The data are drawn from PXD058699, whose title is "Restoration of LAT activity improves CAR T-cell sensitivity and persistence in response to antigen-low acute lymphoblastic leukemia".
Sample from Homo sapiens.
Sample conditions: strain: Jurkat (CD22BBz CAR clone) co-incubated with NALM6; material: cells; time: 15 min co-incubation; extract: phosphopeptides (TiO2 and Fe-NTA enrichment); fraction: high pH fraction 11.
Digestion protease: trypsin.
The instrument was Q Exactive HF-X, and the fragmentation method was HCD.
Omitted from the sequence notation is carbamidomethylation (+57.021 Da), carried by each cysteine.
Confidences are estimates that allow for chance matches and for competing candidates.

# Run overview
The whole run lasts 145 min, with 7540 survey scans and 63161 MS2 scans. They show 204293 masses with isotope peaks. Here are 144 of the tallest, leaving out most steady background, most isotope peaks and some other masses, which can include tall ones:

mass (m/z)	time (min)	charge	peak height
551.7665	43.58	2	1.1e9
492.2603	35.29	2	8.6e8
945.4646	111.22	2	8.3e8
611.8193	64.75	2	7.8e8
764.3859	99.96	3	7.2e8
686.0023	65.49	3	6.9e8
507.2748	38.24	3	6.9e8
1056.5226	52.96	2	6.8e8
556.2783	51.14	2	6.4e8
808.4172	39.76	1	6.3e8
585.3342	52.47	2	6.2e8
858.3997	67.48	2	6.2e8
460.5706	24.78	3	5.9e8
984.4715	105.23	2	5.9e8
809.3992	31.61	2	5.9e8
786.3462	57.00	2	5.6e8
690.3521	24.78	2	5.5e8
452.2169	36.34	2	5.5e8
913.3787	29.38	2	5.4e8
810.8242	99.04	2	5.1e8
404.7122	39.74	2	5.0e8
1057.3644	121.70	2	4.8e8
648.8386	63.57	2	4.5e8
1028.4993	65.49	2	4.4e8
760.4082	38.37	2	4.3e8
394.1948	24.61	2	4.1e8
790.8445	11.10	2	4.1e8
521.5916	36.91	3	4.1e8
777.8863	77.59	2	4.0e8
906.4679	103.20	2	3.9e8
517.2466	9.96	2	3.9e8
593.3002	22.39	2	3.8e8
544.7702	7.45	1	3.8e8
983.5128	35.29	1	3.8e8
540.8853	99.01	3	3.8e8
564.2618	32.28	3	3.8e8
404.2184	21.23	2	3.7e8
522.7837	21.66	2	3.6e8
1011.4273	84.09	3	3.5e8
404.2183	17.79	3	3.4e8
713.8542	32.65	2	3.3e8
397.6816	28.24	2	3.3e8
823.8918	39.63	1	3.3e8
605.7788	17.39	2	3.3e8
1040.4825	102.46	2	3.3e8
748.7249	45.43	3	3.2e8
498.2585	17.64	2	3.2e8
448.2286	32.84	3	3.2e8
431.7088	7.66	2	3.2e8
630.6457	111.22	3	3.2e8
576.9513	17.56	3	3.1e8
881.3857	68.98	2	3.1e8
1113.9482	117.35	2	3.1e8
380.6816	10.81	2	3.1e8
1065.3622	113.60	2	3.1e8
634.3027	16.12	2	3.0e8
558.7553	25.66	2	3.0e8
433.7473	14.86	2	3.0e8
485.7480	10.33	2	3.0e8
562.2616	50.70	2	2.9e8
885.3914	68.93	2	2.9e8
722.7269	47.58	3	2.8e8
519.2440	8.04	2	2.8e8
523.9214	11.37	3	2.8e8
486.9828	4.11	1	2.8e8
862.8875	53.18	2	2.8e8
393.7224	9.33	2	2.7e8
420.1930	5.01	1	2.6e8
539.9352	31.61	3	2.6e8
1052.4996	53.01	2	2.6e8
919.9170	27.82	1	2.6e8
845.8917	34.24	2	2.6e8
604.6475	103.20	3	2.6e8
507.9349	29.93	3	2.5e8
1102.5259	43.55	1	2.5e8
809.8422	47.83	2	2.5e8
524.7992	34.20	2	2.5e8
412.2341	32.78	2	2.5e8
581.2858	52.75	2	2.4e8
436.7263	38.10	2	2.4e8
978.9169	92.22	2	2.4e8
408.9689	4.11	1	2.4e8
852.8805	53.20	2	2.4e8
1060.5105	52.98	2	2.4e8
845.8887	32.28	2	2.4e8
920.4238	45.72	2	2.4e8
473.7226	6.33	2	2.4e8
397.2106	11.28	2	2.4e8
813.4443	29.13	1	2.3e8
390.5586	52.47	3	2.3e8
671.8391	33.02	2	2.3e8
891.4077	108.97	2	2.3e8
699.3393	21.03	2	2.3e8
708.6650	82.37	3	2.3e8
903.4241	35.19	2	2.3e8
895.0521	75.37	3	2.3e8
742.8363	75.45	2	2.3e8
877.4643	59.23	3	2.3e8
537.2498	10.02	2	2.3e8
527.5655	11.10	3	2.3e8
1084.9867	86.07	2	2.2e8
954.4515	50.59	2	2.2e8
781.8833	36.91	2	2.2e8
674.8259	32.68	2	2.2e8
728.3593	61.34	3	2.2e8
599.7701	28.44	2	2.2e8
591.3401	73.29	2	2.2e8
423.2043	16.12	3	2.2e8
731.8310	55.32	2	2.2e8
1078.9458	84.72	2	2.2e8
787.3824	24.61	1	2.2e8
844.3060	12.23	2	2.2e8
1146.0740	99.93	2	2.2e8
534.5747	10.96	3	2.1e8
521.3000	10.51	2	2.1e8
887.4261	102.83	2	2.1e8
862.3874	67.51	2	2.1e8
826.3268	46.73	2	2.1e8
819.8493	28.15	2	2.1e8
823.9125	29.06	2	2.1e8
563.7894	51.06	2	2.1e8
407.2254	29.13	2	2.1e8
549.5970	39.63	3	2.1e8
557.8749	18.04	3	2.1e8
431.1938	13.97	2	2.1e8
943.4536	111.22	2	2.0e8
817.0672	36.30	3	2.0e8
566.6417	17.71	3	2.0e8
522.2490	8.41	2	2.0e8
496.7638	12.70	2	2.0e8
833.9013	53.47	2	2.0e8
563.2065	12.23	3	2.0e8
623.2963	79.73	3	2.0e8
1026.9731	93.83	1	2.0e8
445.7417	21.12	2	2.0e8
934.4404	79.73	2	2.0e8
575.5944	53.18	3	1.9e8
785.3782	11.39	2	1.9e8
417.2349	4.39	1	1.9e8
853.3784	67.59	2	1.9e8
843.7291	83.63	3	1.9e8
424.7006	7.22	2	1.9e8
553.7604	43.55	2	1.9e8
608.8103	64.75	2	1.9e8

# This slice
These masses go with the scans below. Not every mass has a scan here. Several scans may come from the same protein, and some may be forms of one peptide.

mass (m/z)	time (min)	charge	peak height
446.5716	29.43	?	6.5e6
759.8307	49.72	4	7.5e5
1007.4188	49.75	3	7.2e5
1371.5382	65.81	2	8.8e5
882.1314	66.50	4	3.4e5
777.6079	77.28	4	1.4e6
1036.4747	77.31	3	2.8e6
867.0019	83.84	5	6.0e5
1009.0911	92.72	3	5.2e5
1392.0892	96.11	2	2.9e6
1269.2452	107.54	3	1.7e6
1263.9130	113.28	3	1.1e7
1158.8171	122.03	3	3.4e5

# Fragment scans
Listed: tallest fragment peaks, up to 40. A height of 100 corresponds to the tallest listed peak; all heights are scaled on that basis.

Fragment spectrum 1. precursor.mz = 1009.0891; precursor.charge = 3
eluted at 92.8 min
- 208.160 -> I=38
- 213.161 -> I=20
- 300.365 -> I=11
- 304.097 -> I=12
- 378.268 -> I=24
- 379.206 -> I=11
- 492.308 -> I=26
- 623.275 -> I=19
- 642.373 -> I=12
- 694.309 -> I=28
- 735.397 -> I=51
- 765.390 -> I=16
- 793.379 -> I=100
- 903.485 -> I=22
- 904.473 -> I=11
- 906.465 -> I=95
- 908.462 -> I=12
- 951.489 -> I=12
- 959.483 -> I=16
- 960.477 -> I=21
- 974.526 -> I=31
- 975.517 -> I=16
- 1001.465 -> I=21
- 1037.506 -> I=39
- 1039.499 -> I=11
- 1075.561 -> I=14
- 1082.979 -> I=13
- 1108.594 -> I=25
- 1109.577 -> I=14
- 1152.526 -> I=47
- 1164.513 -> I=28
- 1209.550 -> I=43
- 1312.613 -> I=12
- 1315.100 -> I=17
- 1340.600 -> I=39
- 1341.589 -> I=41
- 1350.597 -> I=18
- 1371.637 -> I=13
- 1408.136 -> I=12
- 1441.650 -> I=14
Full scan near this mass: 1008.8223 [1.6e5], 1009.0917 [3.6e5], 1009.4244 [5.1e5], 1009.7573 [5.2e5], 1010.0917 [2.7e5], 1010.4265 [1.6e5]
Possible sequences: {"R(+6)TDEDAVLMDGMTES(ph)DTAS(ph)VNENGLGK(+4)": "90%"}
From: a variant or close relative of RNA-binding protein FXR1 (FXR1, P51114)
Matched peaks:
y2 208.16
internal VL 213.16
internal MDG 304.10
y4 378.27
b3 379.21
y5 492.31
b5 623.28
b6 694.31
y7 735.40
a7 765.39
b7 793.38
y9-H3PO4 903.49
b8 906.47
y10-H3PO4 974.53
y9 1001.47
b9 1037.51
y11-H3PO4 1075.56
b10 1152.53
b11 1209.55
b12 1340.60
b13 1441.65

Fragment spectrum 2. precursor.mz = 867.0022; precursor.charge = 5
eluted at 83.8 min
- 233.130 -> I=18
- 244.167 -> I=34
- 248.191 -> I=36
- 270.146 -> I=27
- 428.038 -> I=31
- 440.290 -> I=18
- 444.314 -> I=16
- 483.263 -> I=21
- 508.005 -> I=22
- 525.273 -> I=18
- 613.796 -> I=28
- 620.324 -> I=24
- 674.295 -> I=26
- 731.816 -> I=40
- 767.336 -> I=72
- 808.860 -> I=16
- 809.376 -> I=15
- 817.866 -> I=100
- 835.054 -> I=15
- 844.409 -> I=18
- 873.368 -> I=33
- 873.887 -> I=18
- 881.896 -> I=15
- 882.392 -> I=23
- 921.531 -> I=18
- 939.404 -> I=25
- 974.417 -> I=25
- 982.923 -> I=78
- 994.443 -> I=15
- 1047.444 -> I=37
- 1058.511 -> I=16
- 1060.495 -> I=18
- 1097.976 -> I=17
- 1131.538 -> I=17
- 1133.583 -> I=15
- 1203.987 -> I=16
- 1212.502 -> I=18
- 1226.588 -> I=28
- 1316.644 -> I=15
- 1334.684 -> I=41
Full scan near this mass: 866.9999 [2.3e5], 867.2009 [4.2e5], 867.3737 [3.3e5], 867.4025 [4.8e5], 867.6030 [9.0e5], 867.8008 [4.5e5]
Possible sequences: {"SSISSVLK(+4)DPDSNPYSLLDNTESDQTADTDASESHHSTNR(+6)": "90%"}
From: RNA-binding protein FXR1 (FXR1, P51114)
Matched peaks:
y4-H2O++ 233.13
b3-H2O 270.15
y4 483.26
y5 620.32
y12++ 674.30
y13++ 731.82
y14++ 767.34
y15-H2O++ 808.86
y15++ 817.87
y7 844.41
y16-NH3++ 873.37
y16++ 881.90
y16++ 13C 882.39
b9 921.53
y17++ 939.40
y18-NH3++ 974.42
y18++ 982.92
y19++ 1047.44
y9 1060.50
y20++ 1097.98
y10 1131.54
b11 1133.58
y22-NH3++ 1203.99
y22++ 1212.50
b13-H2O 1316.64
b13 1334.68

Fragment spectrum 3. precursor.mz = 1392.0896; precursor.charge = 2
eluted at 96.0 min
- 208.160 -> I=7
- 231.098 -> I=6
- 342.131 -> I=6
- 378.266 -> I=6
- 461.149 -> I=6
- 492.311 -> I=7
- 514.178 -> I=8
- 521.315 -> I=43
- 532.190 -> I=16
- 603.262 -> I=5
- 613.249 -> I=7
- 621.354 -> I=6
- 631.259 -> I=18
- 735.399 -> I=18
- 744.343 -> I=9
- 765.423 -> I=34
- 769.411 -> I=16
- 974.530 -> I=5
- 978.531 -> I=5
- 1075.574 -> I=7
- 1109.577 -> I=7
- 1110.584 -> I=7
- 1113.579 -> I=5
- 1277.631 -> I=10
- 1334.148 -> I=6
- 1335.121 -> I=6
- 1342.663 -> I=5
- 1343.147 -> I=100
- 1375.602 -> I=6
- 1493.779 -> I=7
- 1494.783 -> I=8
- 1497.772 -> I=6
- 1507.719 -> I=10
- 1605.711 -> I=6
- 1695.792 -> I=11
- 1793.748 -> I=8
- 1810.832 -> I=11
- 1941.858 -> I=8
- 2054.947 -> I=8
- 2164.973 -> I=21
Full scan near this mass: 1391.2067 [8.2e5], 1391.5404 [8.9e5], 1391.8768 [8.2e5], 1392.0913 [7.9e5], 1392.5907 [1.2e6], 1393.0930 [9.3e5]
Relative to scan 1, the neutral mass is about 242.08 Da lighter. Recurring here: scan 1's y2, y4, y5 and y7.
Possible sequences: {"TDEDAVLMDGMTESDTAS(ph)VNENGLGK(+4)": "85%", "TDEDAVLMDGMTESDT(ph)ASVNENGLGK(+4)": "10%"}
Too few site-determining ions to place the modification firmly.
From: a variant or close relative of RNA-binding protein FXR1 (FXR1, P51114)
Matched peaks, taking the likeliest candidate:
y2 208.16
internal TE 231.10
y4 378.27
b4 461.15
y5 492.31
b5-H2O 514.18
b5 532.19
a6 603.26
b6-H2O 613.25
y6 621.35
b6 631.26
y7 735.40
b7 744.34
y10-H3PO4 974.53
y11-H3PO4 1075.57
y13-H3PO4 1277.63
y13 1375.60
y15-H3PO4 1507.72
y15 1605.71
y17-H3PO4 1695.79
y17 1793.75
y18-H3PO4 1810.83
y19-H3PO4 1941.86
y20-H3PO4 2054.95

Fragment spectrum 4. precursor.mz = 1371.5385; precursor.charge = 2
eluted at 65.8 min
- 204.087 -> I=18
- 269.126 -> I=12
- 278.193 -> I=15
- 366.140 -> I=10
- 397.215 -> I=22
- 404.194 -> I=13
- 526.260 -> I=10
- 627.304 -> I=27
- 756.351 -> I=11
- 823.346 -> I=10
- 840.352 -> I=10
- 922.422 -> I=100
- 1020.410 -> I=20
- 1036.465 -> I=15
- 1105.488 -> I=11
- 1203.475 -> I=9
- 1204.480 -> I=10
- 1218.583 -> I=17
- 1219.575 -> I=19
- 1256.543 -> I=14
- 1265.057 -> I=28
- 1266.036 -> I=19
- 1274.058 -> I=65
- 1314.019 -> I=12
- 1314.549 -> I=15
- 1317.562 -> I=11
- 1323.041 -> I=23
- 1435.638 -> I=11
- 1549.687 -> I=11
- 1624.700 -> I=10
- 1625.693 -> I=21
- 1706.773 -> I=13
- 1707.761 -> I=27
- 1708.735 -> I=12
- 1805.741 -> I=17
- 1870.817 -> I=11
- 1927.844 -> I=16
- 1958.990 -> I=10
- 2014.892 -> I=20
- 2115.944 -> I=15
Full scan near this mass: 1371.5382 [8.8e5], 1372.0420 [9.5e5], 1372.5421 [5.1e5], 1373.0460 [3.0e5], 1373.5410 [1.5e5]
Possible sequences: {"GPNYTSGYGTNSELS(ph)NPS(ph)ETESER(+6)": "55%", "GPNYTSGYGTNS(ph)ELSNPS(ph)ETESER(+6)": "20%", "GPNYTSGYGT(ph)NSELSNPS(ph)ETESER(+6)": "10%", "something else": "15%"}
Too few site-determining ions to place the modification firmly.
From: RNA-binding protein FXR1 (FXR1, P51114)
Matched peaks, taking the likeliest candidate:
b3 269.13
y3 397.22
y4 526.26
y5 627.30
y6 756.35
b8 840.35
y8-H3PO4 922.42
y8 1020.41
y9-H3PO4 1036.47
y10-H3PO4 1203.48
y10-H3PO4 13C 1204.48
b16-H3PO4 1624.70

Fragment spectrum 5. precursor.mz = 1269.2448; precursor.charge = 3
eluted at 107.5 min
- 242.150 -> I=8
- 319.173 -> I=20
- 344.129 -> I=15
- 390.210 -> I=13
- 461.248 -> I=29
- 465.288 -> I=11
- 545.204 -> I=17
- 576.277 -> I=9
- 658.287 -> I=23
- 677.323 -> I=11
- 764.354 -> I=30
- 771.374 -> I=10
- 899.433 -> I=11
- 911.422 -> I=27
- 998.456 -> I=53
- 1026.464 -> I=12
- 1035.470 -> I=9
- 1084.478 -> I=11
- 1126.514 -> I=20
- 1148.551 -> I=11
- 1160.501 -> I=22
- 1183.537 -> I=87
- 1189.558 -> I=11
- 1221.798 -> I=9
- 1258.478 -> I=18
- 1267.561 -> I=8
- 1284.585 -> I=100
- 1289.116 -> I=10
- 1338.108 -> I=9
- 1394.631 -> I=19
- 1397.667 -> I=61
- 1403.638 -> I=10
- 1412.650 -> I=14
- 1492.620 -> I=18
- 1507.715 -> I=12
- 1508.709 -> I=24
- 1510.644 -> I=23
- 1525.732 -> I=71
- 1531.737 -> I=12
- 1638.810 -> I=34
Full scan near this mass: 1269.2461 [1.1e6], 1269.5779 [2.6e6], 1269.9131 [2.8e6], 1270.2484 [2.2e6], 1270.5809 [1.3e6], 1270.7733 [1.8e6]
Possible sequences: {"STSTPNVHM(ox)VSTT(ph)APMDSNLIQLTGQSFSTDAAGSR": "90%"}
From: Serine/threonine-protein kinase A-Raf (ARAF, P10398)
Matched peaks:
internal IQ 242.15
y3 319.17
internal PMD 344.13
y4 390.21
y5 461.25
internal PMDSN 545.20
y6 576.28
internal PMDSNL 658.29
y7 677.32
y8 764.35
y9 911.42
y10 998.46
b20-H3PO4++ 1035.47
y11 1126.51
y22++ 1148.55
y12 1183.54
y13-NH3 1267.56
y13 1284.59
y14 1397.67
b14-H3PO4 1412.65
b14-H2O 1492.62
y15-H2O 1507.72
y15-NH3 1508.71
y15 1525.73
y16 1638.81

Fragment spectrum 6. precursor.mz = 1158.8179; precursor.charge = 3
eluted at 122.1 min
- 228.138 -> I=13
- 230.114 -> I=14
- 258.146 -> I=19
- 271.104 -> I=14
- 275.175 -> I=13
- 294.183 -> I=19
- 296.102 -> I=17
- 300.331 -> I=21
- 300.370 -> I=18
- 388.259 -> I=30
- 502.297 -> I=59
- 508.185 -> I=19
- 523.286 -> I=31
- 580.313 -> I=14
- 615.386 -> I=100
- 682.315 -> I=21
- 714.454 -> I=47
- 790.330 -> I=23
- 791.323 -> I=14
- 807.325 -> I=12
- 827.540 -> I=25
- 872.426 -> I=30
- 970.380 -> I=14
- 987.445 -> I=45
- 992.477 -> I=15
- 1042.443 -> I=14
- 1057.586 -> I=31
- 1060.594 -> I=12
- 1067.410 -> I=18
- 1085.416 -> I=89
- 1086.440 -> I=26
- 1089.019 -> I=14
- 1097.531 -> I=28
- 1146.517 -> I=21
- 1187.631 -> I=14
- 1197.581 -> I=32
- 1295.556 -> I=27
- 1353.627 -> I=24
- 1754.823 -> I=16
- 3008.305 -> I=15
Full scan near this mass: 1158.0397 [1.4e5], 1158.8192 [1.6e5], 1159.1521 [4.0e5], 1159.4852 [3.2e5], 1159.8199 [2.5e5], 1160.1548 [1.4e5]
Possible sequences: {"KS(ph)PDLGEYDPLTQADS(ph)DES(ph)EDDLVLNLQK": "85%", "KS(ph)PDLGEYDPLT(ph)QADSDES(ph)EDDLVLNLQK": "10%"}
Too few site-determining ions to place the modification firmly.
From: Protein FAM234B (FAM234B, A2RU67)
Matched peaks, taking the likeliest candidate:
internal TQ 230.11
y2-NH3 258.15
y2 275.18
b2 296.10
y3 388.26
y4 502.30
b4 508.19
b5-H3PO4 523.29
b6-H3PO4 580.31
y5 615.39
y6 714.45
b7 807.33
y7 827.54
b8-H3PO4 872.43
b8 970.38
b9-H3PO4 987.45
y9 1057.59
b9-H2O 1067.41
b9 1085.42
y20-H3PO4++ 1146.52
b11-H3PO4 1197.58
b11 1295.56
y11 1353.63

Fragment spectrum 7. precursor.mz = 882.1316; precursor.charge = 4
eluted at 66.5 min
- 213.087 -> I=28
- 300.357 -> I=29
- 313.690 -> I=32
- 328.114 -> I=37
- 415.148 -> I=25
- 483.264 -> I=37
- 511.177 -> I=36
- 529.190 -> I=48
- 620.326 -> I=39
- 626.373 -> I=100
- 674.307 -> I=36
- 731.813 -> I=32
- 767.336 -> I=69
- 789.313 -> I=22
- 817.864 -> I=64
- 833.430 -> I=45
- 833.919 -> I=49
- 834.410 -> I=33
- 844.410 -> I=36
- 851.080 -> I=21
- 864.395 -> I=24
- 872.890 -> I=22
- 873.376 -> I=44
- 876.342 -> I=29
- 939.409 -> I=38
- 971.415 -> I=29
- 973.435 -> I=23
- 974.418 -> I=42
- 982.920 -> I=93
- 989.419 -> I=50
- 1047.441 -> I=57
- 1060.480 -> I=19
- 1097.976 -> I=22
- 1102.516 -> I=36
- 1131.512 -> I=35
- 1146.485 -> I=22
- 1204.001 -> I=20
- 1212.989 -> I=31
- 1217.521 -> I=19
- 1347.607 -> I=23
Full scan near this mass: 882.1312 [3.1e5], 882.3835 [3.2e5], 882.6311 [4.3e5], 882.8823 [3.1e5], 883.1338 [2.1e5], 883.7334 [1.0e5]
Against scan 2, this peptide measures about 805.48 Da lighter. Shared peaks include that scan's y12++, y13++, y14++, y15++, y17++, y18++, y19++ and y20++. Shifted by that mass: scan 2's b11 to 328.11 (b3 here).
Possible sequences: {"DPDSNPYSLLDNTESDQTADTDASESHHSTNR(+6)": "95%"}
From: RNA-binding protein FXR1 (FXR1, P51114)
Matched peaks:
b2 213.09
b3 328.11
b4 415.15
y4 483.26
b5-H2O 511.18
b5 529.19
y5 620.33
y12++ 674.31
y13++ 731.81
y14++ 767.34
b7 789.31
y15++ 817.86
y7 844.41
y16-H2O++ 872.89
y16-NH3++ 873.38
b8 876.34
y17++ 939.41
b9-H2O 971.42
y8 973.44
y18-NH3++ 974.42
y18++ 982.92
b9 989.42
y19++ 1047.44
y9 1060.48
y20++ 1097.98
b10 1102.52
y10 1131.51
y21-NH3++ 1146.49
y22-NH3++ 1204.00
b11 1217.52
y12 1347.61

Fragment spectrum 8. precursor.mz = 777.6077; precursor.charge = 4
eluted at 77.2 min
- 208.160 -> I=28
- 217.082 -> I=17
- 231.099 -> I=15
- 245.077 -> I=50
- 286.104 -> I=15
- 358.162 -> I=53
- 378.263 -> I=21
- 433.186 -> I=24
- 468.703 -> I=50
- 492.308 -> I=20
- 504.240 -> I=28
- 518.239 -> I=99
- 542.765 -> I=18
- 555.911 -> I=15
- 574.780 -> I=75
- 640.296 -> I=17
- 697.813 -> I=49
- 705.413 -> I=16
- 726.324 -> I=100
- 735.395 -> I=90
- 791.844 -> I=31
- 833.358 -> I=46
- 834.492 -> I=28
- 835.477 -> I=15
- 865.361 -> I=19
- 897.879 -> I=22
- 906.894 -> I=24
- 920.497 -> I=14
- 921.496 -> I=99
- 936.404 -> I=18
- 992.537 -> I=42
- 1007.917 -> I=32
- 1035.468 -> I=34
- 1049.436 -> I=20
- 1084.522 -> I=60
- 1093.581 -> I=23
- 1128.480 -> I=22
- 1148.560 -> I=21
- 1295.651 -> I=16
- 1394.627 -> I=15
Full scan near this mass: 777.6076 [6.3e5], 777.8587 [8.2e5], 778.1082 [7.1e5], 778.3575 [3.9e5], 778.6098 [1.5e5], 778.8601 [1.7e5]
Against scan 1, this peptide measures about 82.16 Da heavier. Shared peaks include that scan's y2, y4, y5 and y7.
Possible sequences: {"R(+6)R(+6)T(ph)DEDAVLMDGMTESDTASVNENGLGK(+4)": "99%"}
From: a variant or close relative of RNA-binding protein FXR1 (FXR1, P51114)
Matched peaks:
y2 208.16
internal ES 217.08
internal TE 231.10
internal DE 245.08
y4 378.26
b6++ 433.19
b7++ 468.70
y5 492.31
b8++ 518.24
b9++ 574.78
b10++ 640.30
b11++ 697.81
b12++ 726.32
y7 735.40
b13++ 791.84
b14-H2O++ 833.36
b6 865.36
b15-H2O++ 897.88
b15++ 906.89
y9 921.50
b7 936.40
y10 992.54
b17++ 1007.92
b8 1035.47
b18-H2O++ 1049.44
y11 1093.58
b20-H2O++ 1128.48
b9 1148.56
y13 1295.65
b11 1394.63

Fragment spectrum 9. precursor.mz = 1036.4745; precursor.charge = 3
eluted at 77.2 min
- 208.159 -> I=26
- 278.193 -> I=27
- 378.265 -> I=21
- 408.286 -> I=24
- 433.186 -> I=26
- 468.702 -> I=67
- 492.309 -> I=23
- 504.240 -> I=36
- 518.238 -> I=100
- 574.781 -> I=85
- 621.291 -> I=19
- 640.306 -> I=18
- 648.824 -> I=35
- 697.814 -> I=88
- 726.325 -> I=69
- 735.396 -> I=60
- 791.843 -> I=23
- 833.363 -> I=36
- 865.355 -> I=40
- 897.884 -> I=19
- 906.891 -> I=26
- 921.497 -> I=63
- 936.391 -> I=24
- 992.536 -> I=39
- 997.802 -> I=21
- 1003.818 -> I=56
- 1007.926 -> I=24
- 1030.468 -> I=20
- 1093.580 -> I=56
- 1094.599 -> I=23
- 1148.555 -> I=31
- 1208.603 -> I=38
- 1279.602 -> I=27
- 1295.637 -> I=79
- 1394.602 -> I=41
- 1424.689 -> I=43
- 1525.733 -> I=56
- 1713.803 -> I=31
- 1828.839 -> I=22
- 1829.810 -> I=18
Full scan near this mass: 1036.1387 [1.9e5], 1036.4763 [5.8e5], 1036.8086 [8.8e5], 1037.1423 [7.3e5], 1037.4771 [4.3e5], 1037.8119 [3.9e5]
Same neutral mass as scan 8, in a different charge state and at about the same time. Recurring here: scan 8's y2, y4, y5, y7, y9, y10, y11 and y13.
Possible sequences: {"R(+6)R(+6)T(ph)DEDAVLMDGMTESDTASVNENGLGK(+4)": "99%"}
From: a variant or close relative of RNA-binding protein FXR1 (FXR1, P51114)
Matched peaks:
y2 208.16
y4 378.27
b3-H3PO4 408.29
b6++ 433.19
b7++ 468.70
y5 492.31
b8++ 518.24
b9++ 574.78
b4 621.29
b10++ 640.31
b11-H3PO4++ 648.82
b11++ 697.81
b12++ 726.33
y7 735.40
b13++ 791.84
b14-H2O++ 833.36
b6 865.36
b15-H2O++ 897.88
b15++ 906.89
y9 921.50
b7 936.39
y10 992.54
parent-H3PO4+++ 1003.82
b17++ 1007.93
parent-H2O+++ 1030.47
y11 1093.58
b9 1148.56
y12 1208.60
b10 1279.60
y13 1295.64
b11 1394.60
y14 1424.69
y15 1525.73
y17 1713.80
y18 1828.84

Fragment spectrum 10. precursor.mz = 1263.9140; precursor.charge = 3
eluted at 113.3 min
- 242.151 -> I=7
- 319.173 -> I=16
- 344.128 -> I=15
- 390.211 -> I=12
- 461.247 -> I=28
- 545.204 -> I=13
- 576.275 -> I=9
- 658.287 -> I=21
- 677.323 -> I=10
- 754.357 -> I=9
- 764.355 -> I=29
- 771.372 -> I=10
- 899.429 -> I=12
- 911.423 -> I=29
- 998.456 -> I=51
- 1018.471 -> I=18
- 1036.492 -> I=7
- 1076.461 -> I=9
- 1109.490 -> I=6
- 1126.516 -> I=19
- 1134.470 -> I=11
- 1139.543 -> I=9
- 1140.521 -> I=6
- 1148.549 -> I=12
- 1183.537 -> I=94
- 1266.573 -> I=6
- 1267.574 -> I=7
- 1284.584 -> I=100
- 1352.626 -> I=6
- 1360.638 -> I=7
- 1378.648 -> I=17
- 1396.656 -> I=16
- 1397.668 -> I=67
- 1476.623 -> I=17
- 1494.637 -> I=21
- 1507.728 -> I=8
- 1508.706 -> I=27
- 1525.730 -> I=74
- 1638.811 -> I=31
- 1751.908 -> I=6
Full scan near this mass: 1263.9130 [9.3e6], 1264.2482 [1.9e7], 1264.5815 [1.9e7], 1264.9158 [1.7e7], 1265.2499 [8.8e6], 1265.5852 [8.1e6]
Compared with scan 5, the neutral mass is about 15.99 Da lighter. Shared peaks include that scan's y10, y11, y12, y13, y14, y15, y16 and y22++.
Possible sequences: {"STST(ph)PNVHMVSTTAPMDSNLIQLTGQSFSTDAAGSR": "50%", "STS(ph)TPNVHMVSTTAPMDSNLIQLTGQSFSTDAAGSR": "20%", "ST(ph)STPNVHMVSTTAPMDSNLIQLTGQSFSTDAAGSR": "10%", "S(ph)TSTPNVHMVSTTAPMDSNLIQLTGQSFSTDAAGSR": "5%"}
Too few site-determining ions to place the modification firmly.
From: Serine/threonine-protein kinase A-Raf (ARAF, P10398)
Matched peaks, taking the likeliest candidate:
internal IQ 242.15
y3 319.17
internal PMD 344.13
y4 390.21
y5 461.25
internal PMDSN 545.20
y6 576.28
internal PMDSNL 658.29
y7 677.32
y15-H2O++ 754.36
y8 764.36
y9 911.42
y10 998.46
b10-H3PO4 1036.49
b20++ 1076.46
y11-NH3 1109.49
y11 1126.52
b10 1134.47
y22-H2O++ 1139.54
y22++ 1148.55
y12 1183.54
y13-H2O 1266.57
y13-H2O 13C 1267.57
y13 1284.58
y14 1397.67
b14-H2O 1476.62
b14 1494.64
y15-H2O 1507.73
y15-NH3 1508.71
y15 1525.73
y16 1638.81
y17 1751.91

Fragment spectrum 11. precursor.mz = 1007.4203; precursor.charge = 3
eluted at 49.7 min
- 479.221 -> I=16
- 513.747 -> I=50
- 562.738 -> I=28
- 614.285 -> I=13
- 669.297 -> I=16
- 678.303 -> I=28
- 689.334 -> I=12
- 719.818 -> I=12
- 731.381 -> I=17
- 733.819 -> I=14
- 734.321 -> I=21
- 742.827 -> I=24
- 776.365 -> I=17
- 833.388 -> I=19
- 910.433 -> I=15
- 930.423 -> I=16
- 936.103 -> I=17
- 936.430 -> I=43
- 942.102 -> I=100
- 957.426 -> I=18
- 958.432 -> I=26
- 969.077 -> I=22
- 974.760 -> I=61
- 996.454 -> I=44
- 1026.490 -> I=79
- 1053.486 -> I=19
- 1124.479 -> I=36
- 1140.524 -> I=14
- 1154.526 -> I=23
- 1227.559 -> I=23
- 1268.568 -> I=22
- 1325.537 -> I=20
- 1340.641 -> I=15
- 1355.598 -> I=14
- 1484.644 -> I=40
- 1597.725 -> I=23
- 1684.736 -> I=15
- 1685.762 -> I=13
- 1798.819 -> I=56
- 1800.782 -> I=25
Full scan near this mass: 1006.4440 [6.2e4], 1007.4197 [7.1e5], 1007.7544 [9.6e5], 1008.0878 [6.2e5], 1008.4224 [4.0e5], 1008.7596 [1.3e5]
Possible sequences: {"RGPNYTSGYGTNSELSNPS(ph)ETES(ph)ERK": "65%", "RGPNYTSGYGTNSELSNPS(ph)ET(ph)ESERK": "20%", "RGPNYTSGYGTNSELSNPSET(ph)ES(ph)ERK": "10%"}
Too few site-determining ions to place the modification firmly.
From: RNA-binding protein FXR1 (FXR1, P51114)
Matched peaks, taking the likeliest candidate:
y9-H3PO4++ 562.74
b13-H2O++ 669.30
b13++ 678.30
b6 689.33
y12-H3PO4++ 719.82
y6-H3PO4 731.38
b14-H2O++ 733.82
b14-NH3++ 734.32
b14++ 742.83
b7 776.37
b8 833.39
parent-H3PO4+++ 974.76
b9 996.45
b10 1053.49
y9-H3PO4 1124.48
b11 1154.53
b12 1268.57
y11-H3PO4 1325.54
b13 1355.60
b14 1484.64
b15 1597.73
b16 1684.74
b17 1798.82

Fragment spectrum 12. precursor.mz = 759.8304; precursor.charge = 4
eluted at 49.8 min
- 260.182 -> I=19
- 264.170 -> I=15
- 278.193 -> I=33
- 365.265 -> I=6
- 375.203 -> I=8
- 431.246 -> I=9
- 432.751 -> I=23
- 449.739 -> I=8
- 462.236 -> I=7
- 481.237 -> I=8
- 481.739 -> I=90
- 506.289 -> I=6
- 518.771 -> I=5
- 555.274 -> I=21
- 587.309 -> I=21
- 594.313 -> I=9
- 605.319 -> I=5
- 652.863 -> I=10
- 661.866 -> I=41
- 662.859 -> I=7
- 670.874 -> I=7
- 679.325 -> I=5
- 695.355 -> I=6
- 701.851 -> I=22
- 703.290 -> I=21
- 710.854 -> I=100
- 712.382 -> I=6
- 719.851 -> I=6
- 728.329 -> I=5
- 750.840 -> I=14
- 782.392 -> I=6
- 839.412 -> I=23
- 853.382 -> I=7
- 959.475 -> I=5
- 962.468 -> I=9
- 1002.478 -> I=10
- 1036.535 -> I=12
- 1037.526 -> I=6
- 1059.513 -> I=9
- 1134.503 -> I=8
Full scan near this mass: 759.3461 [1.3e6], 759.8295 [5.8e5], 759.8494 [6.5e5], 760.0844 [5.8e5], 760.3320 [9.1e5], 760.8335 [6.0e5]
Possible sequences: {"R(+6)GPNYTSGYGTNSELSNPS(ph)ETES(ph)ER(+6)K(+4)": "25%", "R(+6)GPNYTSGYGTNSELSNPSET(ph)ES(ph)ER(+6)K(+4)": "10%", "R(+6)GPNYTSGYGTNSELS(ph)NPSETES(ph)ER(+6)K(+4)": "10%", "R(+6)GPNYTSGYGTNS(ph)ELSNPSETES(ph)ER(+6)K(+4)": "5%", "something else": "50%"}
Too few site-determining ions to place the modification firmly.
From: RNA-binding protein FXR1 (FXR1, P51114), if the peptide is right
Matched peaks, taking the likeliest candidate:
b4 431.25
b5 594.31
b6 695.36
b7 782.39
b8 839.41
b9 1002.48
b10 1059.51
y9-H3PO4 1134.50

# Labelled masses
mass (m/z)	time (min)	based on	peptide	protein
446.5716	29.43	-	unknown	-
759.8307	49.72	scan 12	R(+6)GPNYTSGYGTNSELSNPS(ph)ETES(ph)ER(+6)K(+4) (only a guess)	FXR1, if the peptide is right
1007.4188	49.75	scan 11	RGPNYTSGYGTNSELSNPS(ph)ETES(ph)ERK (site uncertain)	FXR1
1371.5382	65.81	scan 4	GPNYTSGYGTNSELS(ph)NPS(ph)ETESER(+6) (site uncertain)	FXR1
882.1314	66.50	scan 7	DPDSNPYSLLDNTESDQTADTDASESHHSTNR(+6)	FXR1
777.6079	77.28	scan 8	R(+6)R(+6)T(ph)DEDAVLMDGMTESDTASVNENGLGK(+4)	a variant or close relative of FXR1
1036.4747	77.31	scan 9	R(+6)R(+6)T(ph)DEDAVLMDGMTESDTASVNENGLGK(+4)	a variant or close relative of FXR1
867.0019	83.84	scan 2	SSISSVLK(+4)DPDSNPYSLLDNTESDQTADTDASESHHSTNR(+6)	FXR1
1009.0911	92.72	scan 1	R(+6)TDEDAVLMDGMTES(ph)DTAS(ph)VNENGLGK(+4)	a variant or close relative of FXR1
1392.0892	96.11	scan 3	TDEDAVLMDGMTESDTAS(ph)VNENGLGK(+4) (site uncertain)	a variant or close relative of FXR1
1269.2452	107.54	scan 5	STSTPNVHM(ox)VSTT(ph)APMDSNLIQLTGQSFSTDAAGSR	ARAF
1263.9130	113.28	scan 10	STST(ph)PNVHMVSTTAPMDSNLIQLTGQSFSTDAAGSR (site uncertain)	ARAF
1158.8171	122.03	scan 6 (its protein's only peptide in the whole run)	KS(ph)PDLGEYDPLTQADS(ph)DES(ph)EDDLVLNLQK (site uncertain)	FAM234B (rests on one peptide)

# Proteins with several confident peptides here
- Scans 1, 2, 3, 4, 7, 8, 9 and 11: 7 peptides of RNA-binding protein FXR1 (FXR1, P51114) or of its close relatives. Scan 12 may belong here too.